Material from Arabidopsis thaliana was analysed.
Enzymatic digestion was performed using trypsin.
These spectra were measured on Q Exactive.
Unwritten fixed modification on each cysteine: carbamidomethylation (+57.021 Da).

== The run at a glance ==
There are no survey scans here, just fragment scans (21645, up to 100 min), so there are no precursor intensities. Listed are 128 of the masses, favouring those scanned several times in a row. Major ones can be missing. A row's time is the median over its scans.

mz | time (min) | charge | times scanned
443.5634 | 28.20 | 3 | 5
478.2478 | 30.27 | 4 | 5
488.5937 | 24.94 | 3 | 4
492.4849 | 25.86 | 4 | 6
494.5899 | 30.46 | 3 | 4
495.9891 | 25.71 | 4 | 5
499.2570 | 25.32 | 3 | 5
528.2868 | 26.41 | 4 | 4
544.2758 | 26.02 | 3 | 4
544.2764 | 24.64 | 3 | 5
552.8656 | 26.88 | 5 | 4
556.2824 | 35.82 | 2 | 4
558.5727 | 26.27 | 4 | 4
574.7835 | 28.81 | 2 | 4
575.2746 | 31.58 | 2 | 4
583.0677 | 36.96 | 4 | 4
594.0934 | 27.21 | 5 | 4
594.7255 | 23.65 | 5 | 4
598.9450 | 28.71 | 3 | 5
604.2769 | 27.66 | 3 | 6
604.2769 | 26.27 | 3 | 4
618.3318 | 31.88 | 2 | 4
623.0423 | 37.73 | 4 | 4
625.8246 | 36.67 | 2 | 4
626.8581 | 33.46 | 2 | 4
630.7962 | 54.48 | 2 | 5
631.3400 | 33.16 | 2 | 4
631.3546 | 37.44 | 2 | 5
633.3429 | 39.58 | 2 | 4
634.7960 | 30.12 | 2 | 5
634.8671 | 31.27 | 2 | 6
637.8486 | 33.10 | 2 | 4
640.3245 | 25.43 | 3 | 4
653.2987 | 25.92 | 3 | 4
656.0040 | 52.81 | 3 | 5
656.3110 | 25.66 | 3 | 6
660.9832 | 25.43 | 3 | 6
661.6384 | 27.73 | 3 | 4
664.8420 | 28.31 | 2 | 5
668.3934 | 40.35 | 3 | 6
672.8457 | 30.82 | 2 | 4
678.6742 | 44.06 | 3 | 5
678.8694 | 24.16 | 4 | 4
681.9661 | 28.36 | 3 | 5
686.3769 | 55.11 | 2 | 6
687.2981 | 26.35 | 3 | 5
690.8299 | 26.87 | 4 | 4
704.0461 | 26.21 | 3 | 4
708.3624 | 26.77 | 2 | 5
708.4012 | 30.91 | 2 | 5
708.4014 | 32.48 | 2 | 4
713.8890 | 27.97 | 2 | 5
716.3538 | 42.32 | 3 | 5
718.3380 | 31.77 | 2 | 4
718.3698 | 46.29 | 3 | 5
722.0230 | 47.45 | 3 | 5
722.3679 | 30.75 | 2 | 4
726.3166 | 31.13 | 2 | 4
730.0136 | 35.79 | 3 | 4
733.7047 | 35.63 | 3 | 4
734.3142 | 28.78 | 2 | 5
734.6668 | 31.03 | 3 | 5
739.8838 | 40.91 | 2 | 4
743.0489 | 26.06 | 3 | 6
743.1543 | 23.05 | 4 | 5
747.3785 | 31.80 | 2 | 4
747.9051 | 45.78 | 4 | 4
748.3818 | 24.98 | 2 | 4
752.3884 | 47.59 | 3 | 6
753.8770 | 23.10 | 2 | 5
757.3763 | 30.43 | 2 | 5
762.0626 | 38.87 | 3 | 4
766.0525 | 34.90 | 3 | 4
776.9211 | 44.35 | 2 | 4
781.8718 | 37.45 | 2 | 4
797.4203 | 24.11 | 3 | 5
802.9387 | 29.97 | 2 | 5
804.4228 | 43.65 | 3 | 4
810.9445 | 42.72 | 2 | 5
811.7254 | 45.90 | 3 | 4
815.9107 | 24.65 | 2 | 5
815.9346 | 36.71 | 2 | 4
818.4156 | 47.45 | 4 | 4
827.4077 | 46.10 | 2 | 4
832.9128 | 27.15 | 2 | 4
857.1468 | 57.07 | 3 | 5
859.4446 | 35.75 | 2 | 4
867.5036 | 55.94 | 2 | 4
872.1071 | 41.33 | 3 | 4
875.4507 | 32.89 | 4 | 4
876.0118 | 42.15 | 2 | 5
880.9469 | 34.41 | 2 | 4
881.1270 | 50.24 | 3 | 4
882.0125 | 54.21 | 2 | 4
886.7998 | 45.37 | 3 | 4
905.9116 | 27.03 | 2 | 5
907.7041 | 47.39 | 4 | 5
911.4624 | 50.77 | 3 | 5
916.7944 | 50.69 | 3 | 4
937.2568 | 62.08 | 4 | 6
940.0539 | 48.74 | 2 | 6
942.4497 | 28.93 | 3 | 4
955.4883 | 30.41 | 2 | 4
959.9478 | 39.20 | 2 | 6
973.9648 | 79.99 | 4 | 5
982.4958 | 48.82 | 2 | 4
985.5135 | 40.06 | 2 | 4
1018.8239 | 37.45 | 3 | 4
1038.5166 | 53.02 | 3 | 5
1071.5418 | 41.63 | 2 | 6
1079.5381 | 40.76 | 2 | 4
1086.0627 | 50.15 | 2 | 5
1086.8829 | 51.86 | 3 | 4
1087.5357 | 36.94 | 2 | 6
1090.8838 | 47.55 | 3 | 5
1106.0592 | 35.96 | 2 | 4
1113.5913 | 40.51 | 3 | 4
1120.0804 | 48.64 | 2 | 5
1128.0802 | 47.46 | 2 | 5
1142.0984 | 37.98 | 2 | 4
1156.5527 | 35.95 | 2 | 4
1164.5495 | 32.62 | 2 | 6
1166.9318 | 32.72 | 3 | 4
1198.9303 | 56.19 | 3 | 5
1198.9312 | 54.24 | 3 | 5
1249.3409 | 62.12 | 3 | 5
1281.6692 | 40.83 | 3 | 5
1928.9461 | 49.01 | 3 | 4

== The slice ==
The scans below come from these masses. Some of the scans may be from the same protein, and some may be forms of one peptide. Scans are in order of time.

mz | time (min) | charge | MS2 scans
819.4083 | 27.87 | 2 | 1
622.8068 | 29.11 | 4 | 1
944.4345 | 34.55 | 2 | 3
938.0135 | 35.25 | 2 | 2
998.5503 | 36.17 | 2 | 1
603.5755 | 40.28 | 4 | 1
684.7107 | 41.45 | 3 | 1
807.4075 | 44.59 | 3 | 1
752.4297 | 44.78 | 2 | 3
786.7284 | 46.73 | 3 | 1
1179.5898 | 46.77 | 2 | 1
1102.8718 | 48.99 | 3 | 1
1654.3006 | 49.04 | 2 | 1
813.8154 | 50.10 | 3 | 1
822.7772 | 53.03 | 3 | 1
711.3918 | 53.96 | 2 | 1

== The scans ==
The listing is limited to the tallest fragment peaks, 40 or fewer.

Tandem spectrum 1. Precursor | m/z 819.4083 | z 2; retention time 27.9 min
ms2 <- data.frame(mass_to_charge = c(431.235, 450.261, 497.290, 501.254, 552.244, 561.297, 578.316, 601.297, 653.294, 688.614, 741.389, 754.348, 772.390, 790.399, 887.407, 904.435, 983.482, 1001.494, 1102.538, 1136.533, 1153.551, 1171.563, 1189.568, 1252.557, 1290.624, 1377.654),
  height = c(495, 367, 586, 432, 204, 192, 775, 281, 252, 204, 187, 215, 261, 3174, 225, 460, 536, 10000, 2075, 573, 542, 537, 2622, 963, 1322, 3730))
Annotated peaks: y(4) at 450.26, y(5) +Q at 578.32, y(7) +PD at 790.40, y(8) +N at 904.44, y(9) +P at 1001.49, y(9) 2+ at 501.25, y(10) +T at 1102.54, y(11) +S at 1189.57, y(12) +T at 1290.62, y(13) +S at 1377.65, y(5)-NH3 at 561.30, y(7)-H2O at 772.39, y(8)-NH3 at 887.41, y(9)-H2O at 983.48, y(11)-H2O at 1171.56, y(14)-NH3 2+ at 754.35, b(4)-H2O at 431.24, PNPDQ internal at 552.24, PNPDQT internal at 653.29
Ranking:
1. LFSTSTPNPDQTTTK (99%)

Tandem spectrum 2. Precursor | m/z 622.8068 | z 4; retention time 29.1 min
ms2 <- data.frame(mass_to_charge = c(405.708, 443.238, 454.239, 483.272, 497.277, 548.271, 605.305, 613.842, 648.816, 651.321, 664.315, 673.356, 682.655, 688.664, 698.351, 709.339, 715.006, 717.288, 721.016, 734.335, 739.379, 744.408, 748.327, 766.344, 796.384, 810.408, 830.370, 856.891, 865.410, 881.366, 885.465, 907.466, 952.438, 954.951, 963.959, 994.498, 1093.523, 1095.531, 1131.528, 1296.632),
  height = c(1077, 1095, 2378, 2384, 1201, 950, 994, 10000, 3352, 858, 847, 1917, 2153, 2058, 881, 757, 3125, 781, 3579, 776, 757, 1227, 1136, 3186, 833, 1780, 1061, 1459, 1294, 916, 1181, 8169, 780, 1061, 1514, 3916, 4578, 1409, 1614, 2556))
Annotated peaks: y(6) at 673.36, y(7) +H at 810.41, y(7) 2+ at 405.71, y(8) +P at 907.47, y(8) 2+ at 454.24, y(9) +S at 994.50, y(10) +T at 1095.53, y(10) 2+ at 548.27, y(11) 2+ +N at 605.31, y(12) +S at 1296.63, y(12) 2+ at 648.82, y(13) 2+ +V at 698.35, y(16) 2+ +SDD at 856.89, y(18) 2+ +TL at 963.96, y(19) 3+ +H at 688.66, y(20) 3+ +P at 721.02, b(10) at 1093.52, y(18)-H2O 2+ at 954.95
Ranking:
1. VLDPHTLSDDVSNTSPHAQETPK (99%)

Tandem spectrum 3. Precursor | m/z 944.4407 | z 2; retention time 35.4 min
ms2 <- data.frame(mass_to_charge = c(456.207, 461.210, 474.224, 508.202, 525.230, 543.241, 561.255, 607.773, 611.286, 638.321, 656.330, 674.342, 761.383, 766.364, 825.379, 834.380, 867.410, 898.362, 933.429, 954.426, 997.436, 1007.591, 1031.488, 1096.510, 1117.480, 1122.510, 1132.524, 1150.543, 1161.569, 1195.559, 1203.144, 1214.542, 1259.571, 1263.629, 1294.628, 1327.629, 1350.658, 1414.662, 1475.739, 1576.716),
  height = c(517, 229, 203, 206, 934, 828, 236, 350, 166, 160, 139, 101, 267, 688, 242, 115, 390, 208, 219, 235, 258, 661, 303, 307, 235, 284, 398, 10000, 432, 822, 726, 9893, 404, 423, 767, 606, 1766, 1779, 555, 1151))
Annotated peaks: y(7) at 825.38, y(8) +E at 954.43, y(9) +Y at 1117.48, y(10) +P at 1214.54, y(10) 2+ at 607.77, y(11) +I at 1327.63, y(12) +S at 1414.66, b(5) at 474.22, b(6) +S at 561.26, b(7) +I at 674.34, b(11) at 1150.54, y(4)-NH3 at 461.21, y(7)-CH4SO at 761.38, y(11)-CH4SO at 1263.63, y(12)-CH4SO at 1350.66, b(5)-H2O at 456.21, b(6)-H2O at 543.24, b(7)-H2O at 656.33, b(11)-H2O at 1132.52
Ranking:
1. SADSLSIPYESM[Oxidation]LSSER (90%)

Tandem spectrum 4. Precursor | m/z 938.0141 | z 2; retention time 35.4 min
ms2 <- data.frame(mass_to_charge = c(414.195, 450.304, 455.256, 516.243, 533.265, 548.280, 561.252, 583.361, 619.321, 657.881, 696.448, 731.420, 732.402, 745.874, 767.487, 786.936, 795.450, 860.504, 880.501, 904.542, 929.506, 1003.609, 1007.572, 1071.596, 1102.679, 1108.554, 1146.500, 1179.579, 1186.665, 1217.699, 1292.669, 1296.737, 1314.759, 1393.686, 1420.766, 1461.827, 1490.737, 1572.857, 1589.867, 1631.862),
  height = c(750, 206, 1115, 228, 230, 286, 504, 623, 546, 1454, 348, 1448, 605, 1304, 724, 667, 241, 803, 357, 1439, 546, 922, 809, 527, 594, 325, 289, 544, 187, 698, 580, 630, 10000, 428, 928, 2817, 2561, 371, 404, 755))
Annotated peaks: y(4) at 455.26, y(5) +K at 583.36, y(6) +L at 696.45, y(7) +A at 767.49, y(8) +H at 904.54, y(9) +V at 1003.61, y(10) +V at 1102.68, y(11) +D at 1217.70, y(12) +P at 1314.76, y(12) 2+ at 657.88, y(13) +F at 1461.83, y(13) 2+ at 731.42, y(14) +Q at 1589.87, y(14) 2+ at 795.45, y(16) 2+ +GI at 880.50, b(4) at 414.20, b(10) at 1108.55, b(11) +A at 1179.58, b(12) +L at 1292.67, b(13) +K at 1420.77, b(15) +PN at 1631.86, y(12)-H2O at 1296.74, y(14)-NH3 at 1572.86, y(14)-NH3 2+ at 786.94, parent-NH3 2+ at 929.51, PDVVHA internal at 619.32
Ranking:
1. DGIQFPDVVHALKPNPK (99%)

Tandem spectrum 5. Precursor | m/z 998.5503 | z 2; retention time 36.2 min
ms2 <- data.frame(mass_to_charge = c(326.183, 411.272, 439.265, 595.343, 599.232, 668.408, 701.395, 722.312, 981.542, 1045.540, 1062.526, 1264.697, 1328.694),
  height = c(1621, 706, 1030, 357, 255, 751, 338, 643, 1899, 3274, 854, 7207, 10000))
Annotated peaks: y(6) at 722.31, y(9) +PIL at 1045.54, y(12) +PSV at 1328.69, b(6) at 668.41, y(9)-CH4SO at 981.54, y(12)-CH4SO at 1264.70
Ranking:
1. TKPLDIPSVPILPM[Oxidation]DTSR (60%)

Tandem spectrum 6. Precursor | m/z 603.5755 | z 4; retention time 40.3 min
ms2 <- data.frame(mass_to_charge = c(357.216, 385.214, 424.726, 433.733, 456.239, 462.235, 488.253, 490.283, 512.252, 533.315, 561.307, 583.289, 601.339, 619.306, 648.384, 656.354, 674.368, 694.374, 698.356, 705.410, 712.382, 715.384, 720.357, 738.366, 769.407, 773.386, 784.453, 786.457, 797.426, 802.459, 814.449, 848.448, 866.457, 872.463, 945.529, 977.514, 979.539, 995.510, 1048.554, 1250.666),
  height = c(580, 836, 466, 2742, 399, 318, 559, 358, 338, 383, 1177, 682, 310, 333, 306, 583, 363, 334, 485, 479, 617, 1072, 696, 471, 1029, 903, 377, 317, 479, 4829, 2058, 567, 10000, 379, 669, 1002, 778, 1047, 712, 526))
Annotated peaks: y(6) at 712.38, y(7) +G at 769.41, y(8) +P at 866.46, y(8) 2+ at 433.73, y(9) +I at 979.54, y(9) 2+ at 490.28, y(12) +GDV at 1250.67, b(4) at 462.24, b(5) +V at 561.31, b(7) +PG at 715.38, b(8) +V at 814.45, b(9) +Y at 977.51, b(10) +A at 1048.55, y(6)-CH4SO at 648.38, y(7)-CH4SO at 705.41, y(8)-CH4SO at 802.46, b(7)-NH3 at 698.36, b(8)-NH3 at 797.43, a(5) at 533.32, a(8) at 786.46, PGVYA internal at 488.25, PGVYAI internal at 601.34
Ranking:
1. FLSNVPGVYAIGDVIPGPM[Oxidation]LAHK (99%)

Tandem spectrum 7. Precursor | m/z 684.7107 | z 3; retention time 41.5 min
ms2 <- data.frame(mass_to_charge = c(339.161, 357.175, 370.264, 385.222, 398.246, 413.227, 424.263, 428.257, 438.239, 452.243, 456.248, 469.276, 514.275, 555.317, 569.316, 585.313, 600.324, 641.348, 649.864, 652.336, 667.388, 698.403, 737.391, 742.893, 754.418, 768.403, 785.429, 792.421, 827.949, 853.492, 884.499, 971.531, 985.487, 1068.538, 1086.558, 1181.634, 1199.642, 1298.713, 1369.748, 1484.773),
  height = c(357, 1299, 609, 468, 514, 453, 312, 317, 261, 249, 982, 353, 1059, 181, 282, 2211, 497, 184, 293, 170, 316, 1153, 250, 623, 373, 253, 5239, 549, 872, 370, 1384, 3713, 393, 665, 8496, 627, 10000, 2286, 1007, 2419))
Annotated peaks: y(3) +THR at 413.23, y(4) +T at 514.28, y(5) +A at 585.31, y(6) +I at 698.40, y(7) +S at 785.43, y(8) +V at 884.50, y(9) +S at 971.53, y(10) +D at 1086.56, y(11) +I at 1199.64, y(11) 2+ at 600.32, y(12) +V at 1298.71, y(12) 2+ at 649.86, y(13) +A at 1369.75, y(14) +D at 1484.77, y(14) 2+ at 742.89, y(15) 2+ +V at 792.42, y(16) 2+ +A at 827.95, b(4) at 398.25, b(5) +A at 469.28, b(8) +VDA at 754.42, y(7)-NH3 at 768.40, y(10)-H2O at 1068.54, y(11)-H2O at 1181.63, y(12)-NH3 2+ at 641.35, b(8)-NH3 at 737.39
Ranking:
1. LANVAVDAVIDSVSIATTHR (99%)

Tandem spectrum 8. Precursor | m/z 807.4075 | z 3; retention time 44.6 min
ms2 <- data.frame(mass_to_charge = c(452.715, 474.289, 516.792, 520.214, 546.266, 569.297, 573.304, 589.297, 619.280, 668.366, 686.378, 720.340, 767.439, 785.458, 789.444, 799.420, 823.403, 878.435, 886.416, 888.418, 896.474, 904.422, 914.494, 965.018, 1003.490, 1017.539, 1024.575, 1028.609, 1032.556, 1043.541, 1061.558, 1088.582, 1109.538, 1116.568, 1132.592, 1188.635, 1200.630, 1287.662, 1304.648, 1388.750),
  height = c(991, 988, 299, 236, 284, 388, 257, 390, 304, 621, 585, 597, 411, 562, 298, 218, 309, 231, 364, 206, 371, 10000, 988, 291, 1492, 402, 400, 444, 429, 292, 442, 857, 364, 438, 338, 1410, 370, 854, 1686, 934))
Annotated peaks: y(5) at 589.30, y(6) +M at 720.34, y(8) +PS at 904.42, y(8) 2+ at 452.72, y(9) +V at 1003.49, y(10) +I at 1116.57, b(7) at 686.38, b(9) +VE at 914.49, b(10) +F at 1061.56, b(11) +A at 1132.59, b(13) +GD at 1304.65, y(8)-H2O at 886.42, b(6)-H2O at 569.30, b(7)-H2O at 668.37, b(8)-H2O at 767.44, b(9)-H2O at 896.47, b(10)-H2O at 1043.54
Ranking:
1. LGSEVTVVEFAGDIVPSMDGEIR (90%)

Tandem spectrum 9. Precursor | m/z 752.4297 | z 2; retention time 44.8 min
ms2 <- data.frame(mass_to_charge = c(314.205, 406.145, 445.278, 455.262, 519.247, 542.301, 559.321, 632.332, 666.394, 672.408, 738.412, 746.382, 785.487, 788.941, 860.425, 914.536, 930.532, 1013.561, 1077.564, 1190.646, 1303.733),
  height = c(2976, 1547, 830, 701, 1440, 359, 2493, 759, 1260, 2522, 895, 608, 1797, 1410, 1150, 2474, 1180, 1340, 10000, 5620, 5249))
Annotated peaks: none
Ranking: unknown

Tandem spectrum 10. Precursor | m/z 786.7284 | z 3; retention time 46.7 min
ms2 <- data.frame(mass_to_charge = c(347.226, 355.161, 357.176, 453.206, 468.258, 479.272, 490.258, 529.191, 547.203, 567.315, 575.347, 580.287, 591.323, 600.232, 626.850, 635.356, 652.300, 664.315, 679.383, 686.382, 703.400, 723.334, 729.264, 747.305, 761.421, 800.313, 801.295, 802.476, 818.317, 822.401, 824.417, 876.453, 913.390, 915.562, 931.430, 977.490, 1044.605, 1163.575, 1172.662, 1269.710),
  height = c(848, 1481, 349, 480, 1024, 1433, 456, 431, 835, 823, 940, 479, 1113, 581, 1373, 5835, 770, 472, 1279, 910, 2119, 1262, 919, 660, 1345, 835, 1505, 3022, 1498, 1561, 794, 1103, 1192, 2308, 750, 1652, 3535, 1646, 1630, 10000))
Annotated peaks: y(3) +LSK at 347.23, y(5) +EV at 575.35, y(6) +Q at 703.40, y(7) +V at 802.48, y(8) +L at 915.56, y(9) +E at 1044.61, y(10) +Q at 1172.66, y(11) +P at 1269.71, y(11) 2+ at 635.36, b(5) at 547.20, b(8) +AEA at 818.32, y(6)-NH3 at 686.38, y(11)-NH3 2+ at 626.85, b(5)-H2O at 529.19, b(6)-H2O at 600.23, b(7)-H2O at 729.26, b(8)-H2O at 800.31, b(8)-NH3 at 801.30, b(9)-H2O at 913.39, PQE internal at 355.16, VQE internal at 357.18, PQELV internal at 567.32
Ranking:
1. DTDNTAEALSAPQELVQEVLSK (90%)

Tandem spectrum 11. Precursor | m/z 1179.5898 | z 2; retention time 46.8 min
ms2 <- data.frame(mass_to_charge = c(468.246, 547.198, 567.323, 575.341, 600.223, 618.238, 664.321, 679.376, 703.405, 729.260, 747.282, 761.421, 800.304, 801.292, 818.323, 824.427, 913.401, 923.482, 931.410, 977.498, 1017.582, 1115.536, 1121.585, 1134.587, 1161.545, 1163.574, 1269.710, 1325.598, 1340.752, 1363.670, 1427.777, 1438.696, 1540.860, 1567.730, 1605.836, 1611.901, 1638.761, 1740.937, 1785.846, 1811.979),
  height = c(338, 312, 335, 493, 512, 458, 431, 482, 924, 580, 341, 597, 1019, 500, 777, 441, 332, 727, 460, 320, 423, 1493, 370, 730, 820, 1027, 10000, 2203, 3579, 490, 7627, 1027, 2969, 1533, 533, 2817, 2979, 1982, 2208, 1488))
Same neutral mass as scan 10, at another charge and at about the same time. Recurring here: scan 10's b(5), b(8), y(5), y(6) and y(11).
Annotated peaks: y(5) at 575.34, y(6) +Q at 703.41, y(11) at 1269.71, y(12) +A at 1340.75, y(13) +S at 1427.78, y(14) +L at 1540.86, y(15) +A at 1611.90, y(16) +E at 1740.94, y(17) +A at 1811.98, b(5) at 547.20, b(6) +A at 618.24, b(7) +E at 747.28, b(8) +A at 818.32, b(9) +L at 931.41, b(6)-H2O at 600.22, b(8)-H2O at 800.30, b(8)-NH3 at 801.29, b(9)-H2O at 913.40, b(16)-NH3 at 1638.76, PQEL internal at 468.25
Ranking:
1. DTDNTAEALSAPQELVQEVLSK (90%)

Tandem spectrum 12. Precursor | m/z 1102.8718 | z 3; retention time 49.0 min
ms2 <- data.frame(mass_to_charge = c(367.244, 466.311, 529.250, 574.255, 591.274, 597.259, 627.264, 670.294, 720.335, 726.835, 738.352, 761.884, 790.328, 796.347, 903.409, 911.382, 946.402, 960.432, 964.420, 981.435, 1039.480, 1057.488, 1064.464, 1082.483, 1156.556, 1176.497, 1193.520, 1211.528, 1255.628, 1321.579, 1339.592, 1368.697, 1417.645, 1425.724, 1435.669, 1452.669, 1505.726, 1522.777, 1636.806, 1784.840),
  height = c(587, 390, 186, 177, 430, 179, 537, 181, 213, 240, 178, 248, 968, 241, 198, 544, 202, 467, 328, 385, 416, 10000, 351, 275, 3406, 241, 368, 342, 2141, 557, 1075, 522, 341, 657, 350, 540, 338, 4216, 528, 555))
Annotated peaks: y(5) at 627.26, y(6) +Y at 790.33, y(7) +I at 903.41, y(8) +G at 960.43, y(9) +P at 1057.49, y(9) 2+ at 529.25, y(10) +V at 1156.56, y(11) +V at 1255.63, y(12) +L at 1368.70, y(13) +G at 1425.72, y(14) +P at 1522.78, y(14) 2+ at 761.88, y(15) +N at 1636.81, b(5) at 591.27, b(6) +F at 738.35, b(8) +NE at 981.44, b(9) +T at 1082.48, b(10) +E at 1211.53, b(11) +Q at 1339.59, b(12) +L at 1452.67, b(15) +AFN at 1784.84, y(9)-H2O at 1039.48, y(14)-NH3 at 1505.73, b(5)-NH3 at 574.26, b(6)-H2O at 720.34, b(8)-NH3 at 964.42, b(9)-H2O at 1064.46, b(10)-H2O at 1193.52, b(11)-H2O at 1321.58
Ranking:
1. TIDNFFNETEQLAFNPGLVVPGIYYSDDK (99%)

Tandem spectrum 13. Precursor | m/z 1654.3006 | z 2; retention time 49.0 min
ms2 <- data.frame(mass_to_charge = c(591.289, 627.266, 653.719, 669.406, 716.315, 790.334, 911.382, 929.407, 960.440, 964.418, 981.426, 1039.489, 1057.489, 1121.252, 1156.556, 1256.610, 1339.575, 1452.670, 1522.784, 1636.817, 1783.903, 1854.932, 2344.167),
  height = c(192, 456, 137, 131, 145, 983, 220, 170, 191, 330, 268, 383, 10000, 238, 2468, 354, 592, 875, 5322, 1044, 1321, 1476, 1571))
Annotated peaks: y(5) at 627.27, y(6) +Y at 790.33, y(8) +GI at 960.44, y(9) +P at 1057.49, y(10) +V at 1156.56, y(14) at 1522.78, y(15) +N at 1636.82, y(16) +F at 1783.90, y(17) +A at 1854.93, b(8) at 981.43, b(11) +TEQ at 1339.58, b(12) +L at 1452.67, y(9)-H2O at 1039.49, b(8)-NH3 at 964.42
Ranking:
1. TIDNFFNETEQLAFNPGLVVPGIYYSDDK selected as M+1 (90%)

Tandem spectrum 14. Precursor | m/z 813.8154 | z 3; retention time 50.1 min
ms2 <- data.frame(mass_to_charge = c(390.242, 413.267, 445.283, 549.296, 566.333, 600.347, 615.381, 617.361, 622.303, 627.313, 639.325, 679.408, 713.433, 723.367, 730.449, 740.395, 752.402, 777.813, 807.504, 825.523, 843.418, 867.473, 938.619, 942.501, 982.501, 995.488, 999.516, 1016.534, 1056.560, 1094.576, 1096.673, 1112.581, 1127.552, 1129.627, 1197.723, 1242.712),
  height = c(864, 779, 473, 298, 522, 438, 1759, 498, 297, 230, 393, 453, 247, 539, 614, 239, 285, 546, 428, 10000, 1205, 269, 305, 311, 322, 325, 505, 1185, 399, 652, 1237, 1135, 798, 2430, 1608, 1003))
Annotated peaks: y(4) at 445.28, y(6) +GL at 615.38, y(8) +PL at 825.52, y(8) 2+ at 413.27, y(9) +I at 938.62, y(11) +GT at 1096.67, y(12) +T at 1197.72, b(3) +LYL at 390.24, b(5) +LN at 617.36, b(6) +L at 730.45, b(9) +GDN at 1016.53, b(10) +L at 1129.63, b(11) +L at 1242.71, b(5)-NH3 at 600.35, b(6)-NH3 at 713.43, b(9)-NH3 at 999.52, b(10)-NH3 at 1112.58, PLGLAN internal at 566.33
Ranking:
1. LYLLNLGDNLLTGTIPLGLANLK (99%)

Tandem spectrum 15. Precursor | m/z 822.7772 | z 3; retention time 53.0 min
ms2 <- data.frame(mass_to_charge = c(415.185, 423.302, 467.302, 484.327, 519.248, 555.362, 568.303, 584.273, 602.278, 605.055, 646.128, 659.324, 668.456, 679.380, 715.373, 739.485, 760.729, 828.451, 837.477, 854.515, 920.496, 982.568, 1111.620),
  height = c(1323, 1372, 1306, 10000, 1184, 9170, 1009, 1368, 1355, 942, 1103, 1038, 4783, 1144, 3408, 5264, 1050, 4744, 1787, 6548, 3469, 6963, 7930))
Annotated peaks: y(4) at 484.33, y(5) +A at 555.36, y(6) +L at 668.46, y(7) +A at 739.49, y(8) +D at 854.52, y(9) +Q at 982.57, y(10) +E at 1111.62, b(5) at 602.28, b(6) +L at 715.37, b(7) +I at 828.45, y(4)-NH3 at 467.30, y(8)-NH3 at 837.48, b(5)-H2O at 584.27, VAED internal at 415.19
Ranking:
1. EEFPVLIVAEDIEQDALAPVIR (90%)

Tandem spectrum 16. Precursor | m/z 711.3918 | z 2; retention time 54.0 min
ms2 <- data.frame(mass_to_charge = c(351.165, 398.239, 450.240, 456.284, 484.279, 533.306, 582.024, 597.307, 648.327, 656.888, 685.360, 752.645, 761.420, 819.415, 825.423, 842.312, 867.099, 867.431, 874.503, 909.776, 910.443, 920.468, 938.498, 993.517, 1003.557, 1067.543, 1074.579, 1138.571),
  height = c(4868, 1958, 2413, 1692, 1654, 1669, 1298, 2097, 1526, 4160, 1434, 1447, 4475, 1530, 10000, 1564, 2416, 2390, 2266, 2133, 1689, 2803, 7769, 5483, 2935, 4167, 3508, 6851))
Annotated peaks: y(3) +M[Oxidation]GK at 351.17, y(4) +V at 450.24, y(5) +F at 597.31, y(7) +LD at 825.42, y(8) +I at 938.50, y(9) +E at 1067.54, y(10) +A at 1138.57, b(5) at 484.28, y(5)-CH4SO at 533.31, y(7)-CH4SO at 761.42, y(8)-CH4SO at 874.50, y(10)-CH4SO at 1074.58, a(5) at 456.28
Ranking:
1. GILAEILDFVM[Oxidation]GK (99%)

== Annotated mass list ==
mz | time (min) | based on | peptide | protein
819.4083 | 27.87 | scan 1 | LFSTSTPNPDQTTTK | ABCB25
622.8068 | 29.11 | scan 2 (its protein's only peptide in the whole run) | VLDPHTLSDDVSNTSPHAQETPK | Alpha/beta-Hydrolases superfamily protein (A4IJ41) (rests on one peptide)
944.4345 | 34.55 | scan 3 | SADSLSIPYESM[Oxidation]LSSER | LESV
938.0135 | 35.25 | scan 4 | DGIQFPDVVHALKPNPK | CAT3
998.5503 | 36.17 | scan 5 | TKPLDIPSVPILPM[Oxidation]DTSR (uncertain) | CYP97A3, if the peptide is right
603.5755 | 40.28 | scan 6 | FLSNVPGVYAIGDVIPGPM[Oxidation]LAHK | LPD1
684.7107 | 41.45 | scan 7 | LANVAVDAVIDSVSIATTHR | ABCI8
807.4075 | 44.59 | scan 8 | LGSEVTVVEFAGDIVPSMDGEIR | LPD1
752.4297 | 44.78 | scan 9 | not assigned | -
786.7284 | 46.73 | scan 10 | DTDNTAEALSAPQELVQEVLSK | BAM5
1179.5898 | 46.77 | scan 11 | DTDNTAEALSAPQELVQEVLSK | BAM5
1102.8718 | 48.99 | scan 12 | TIDNFFNETEQLAFNPGLVVPGIYYSDDK | CAT3
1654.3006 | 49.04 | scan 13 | TIDNFFNETEQLAFNPGLVVPGIYYSDDK selected as M+1 | CAT3
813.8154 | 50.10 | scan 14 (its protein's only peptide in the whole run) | LYLLNLGDNLLTGTIPLGLANLK | Leucine-rich repeat (LRR) family protein (Q9FW48) (rests on one peptide)
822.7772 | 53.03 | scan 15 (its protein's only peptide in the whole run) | EEFPVLIVAEDIEQDALAPVIR | CPN60B4 (rests on one peptide)
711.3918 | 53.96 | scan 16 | GILAEILDFVM[Oxidation]GK | CYP97A3

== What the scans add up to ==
- Scans 4, 12 and 13: 2 peptides of Catalase-3 (CAT3, Q42547). These scans cover residues 147-163 and 311-339 of its 492 residues.
- Scans 6 and 8: 2 peptides of Dihydrolipoyl dehydrogenase 1, mitochondrial (LPD1, Q9M5K3). These scans cover residues 236-258 and 342-364 of its 507 residues.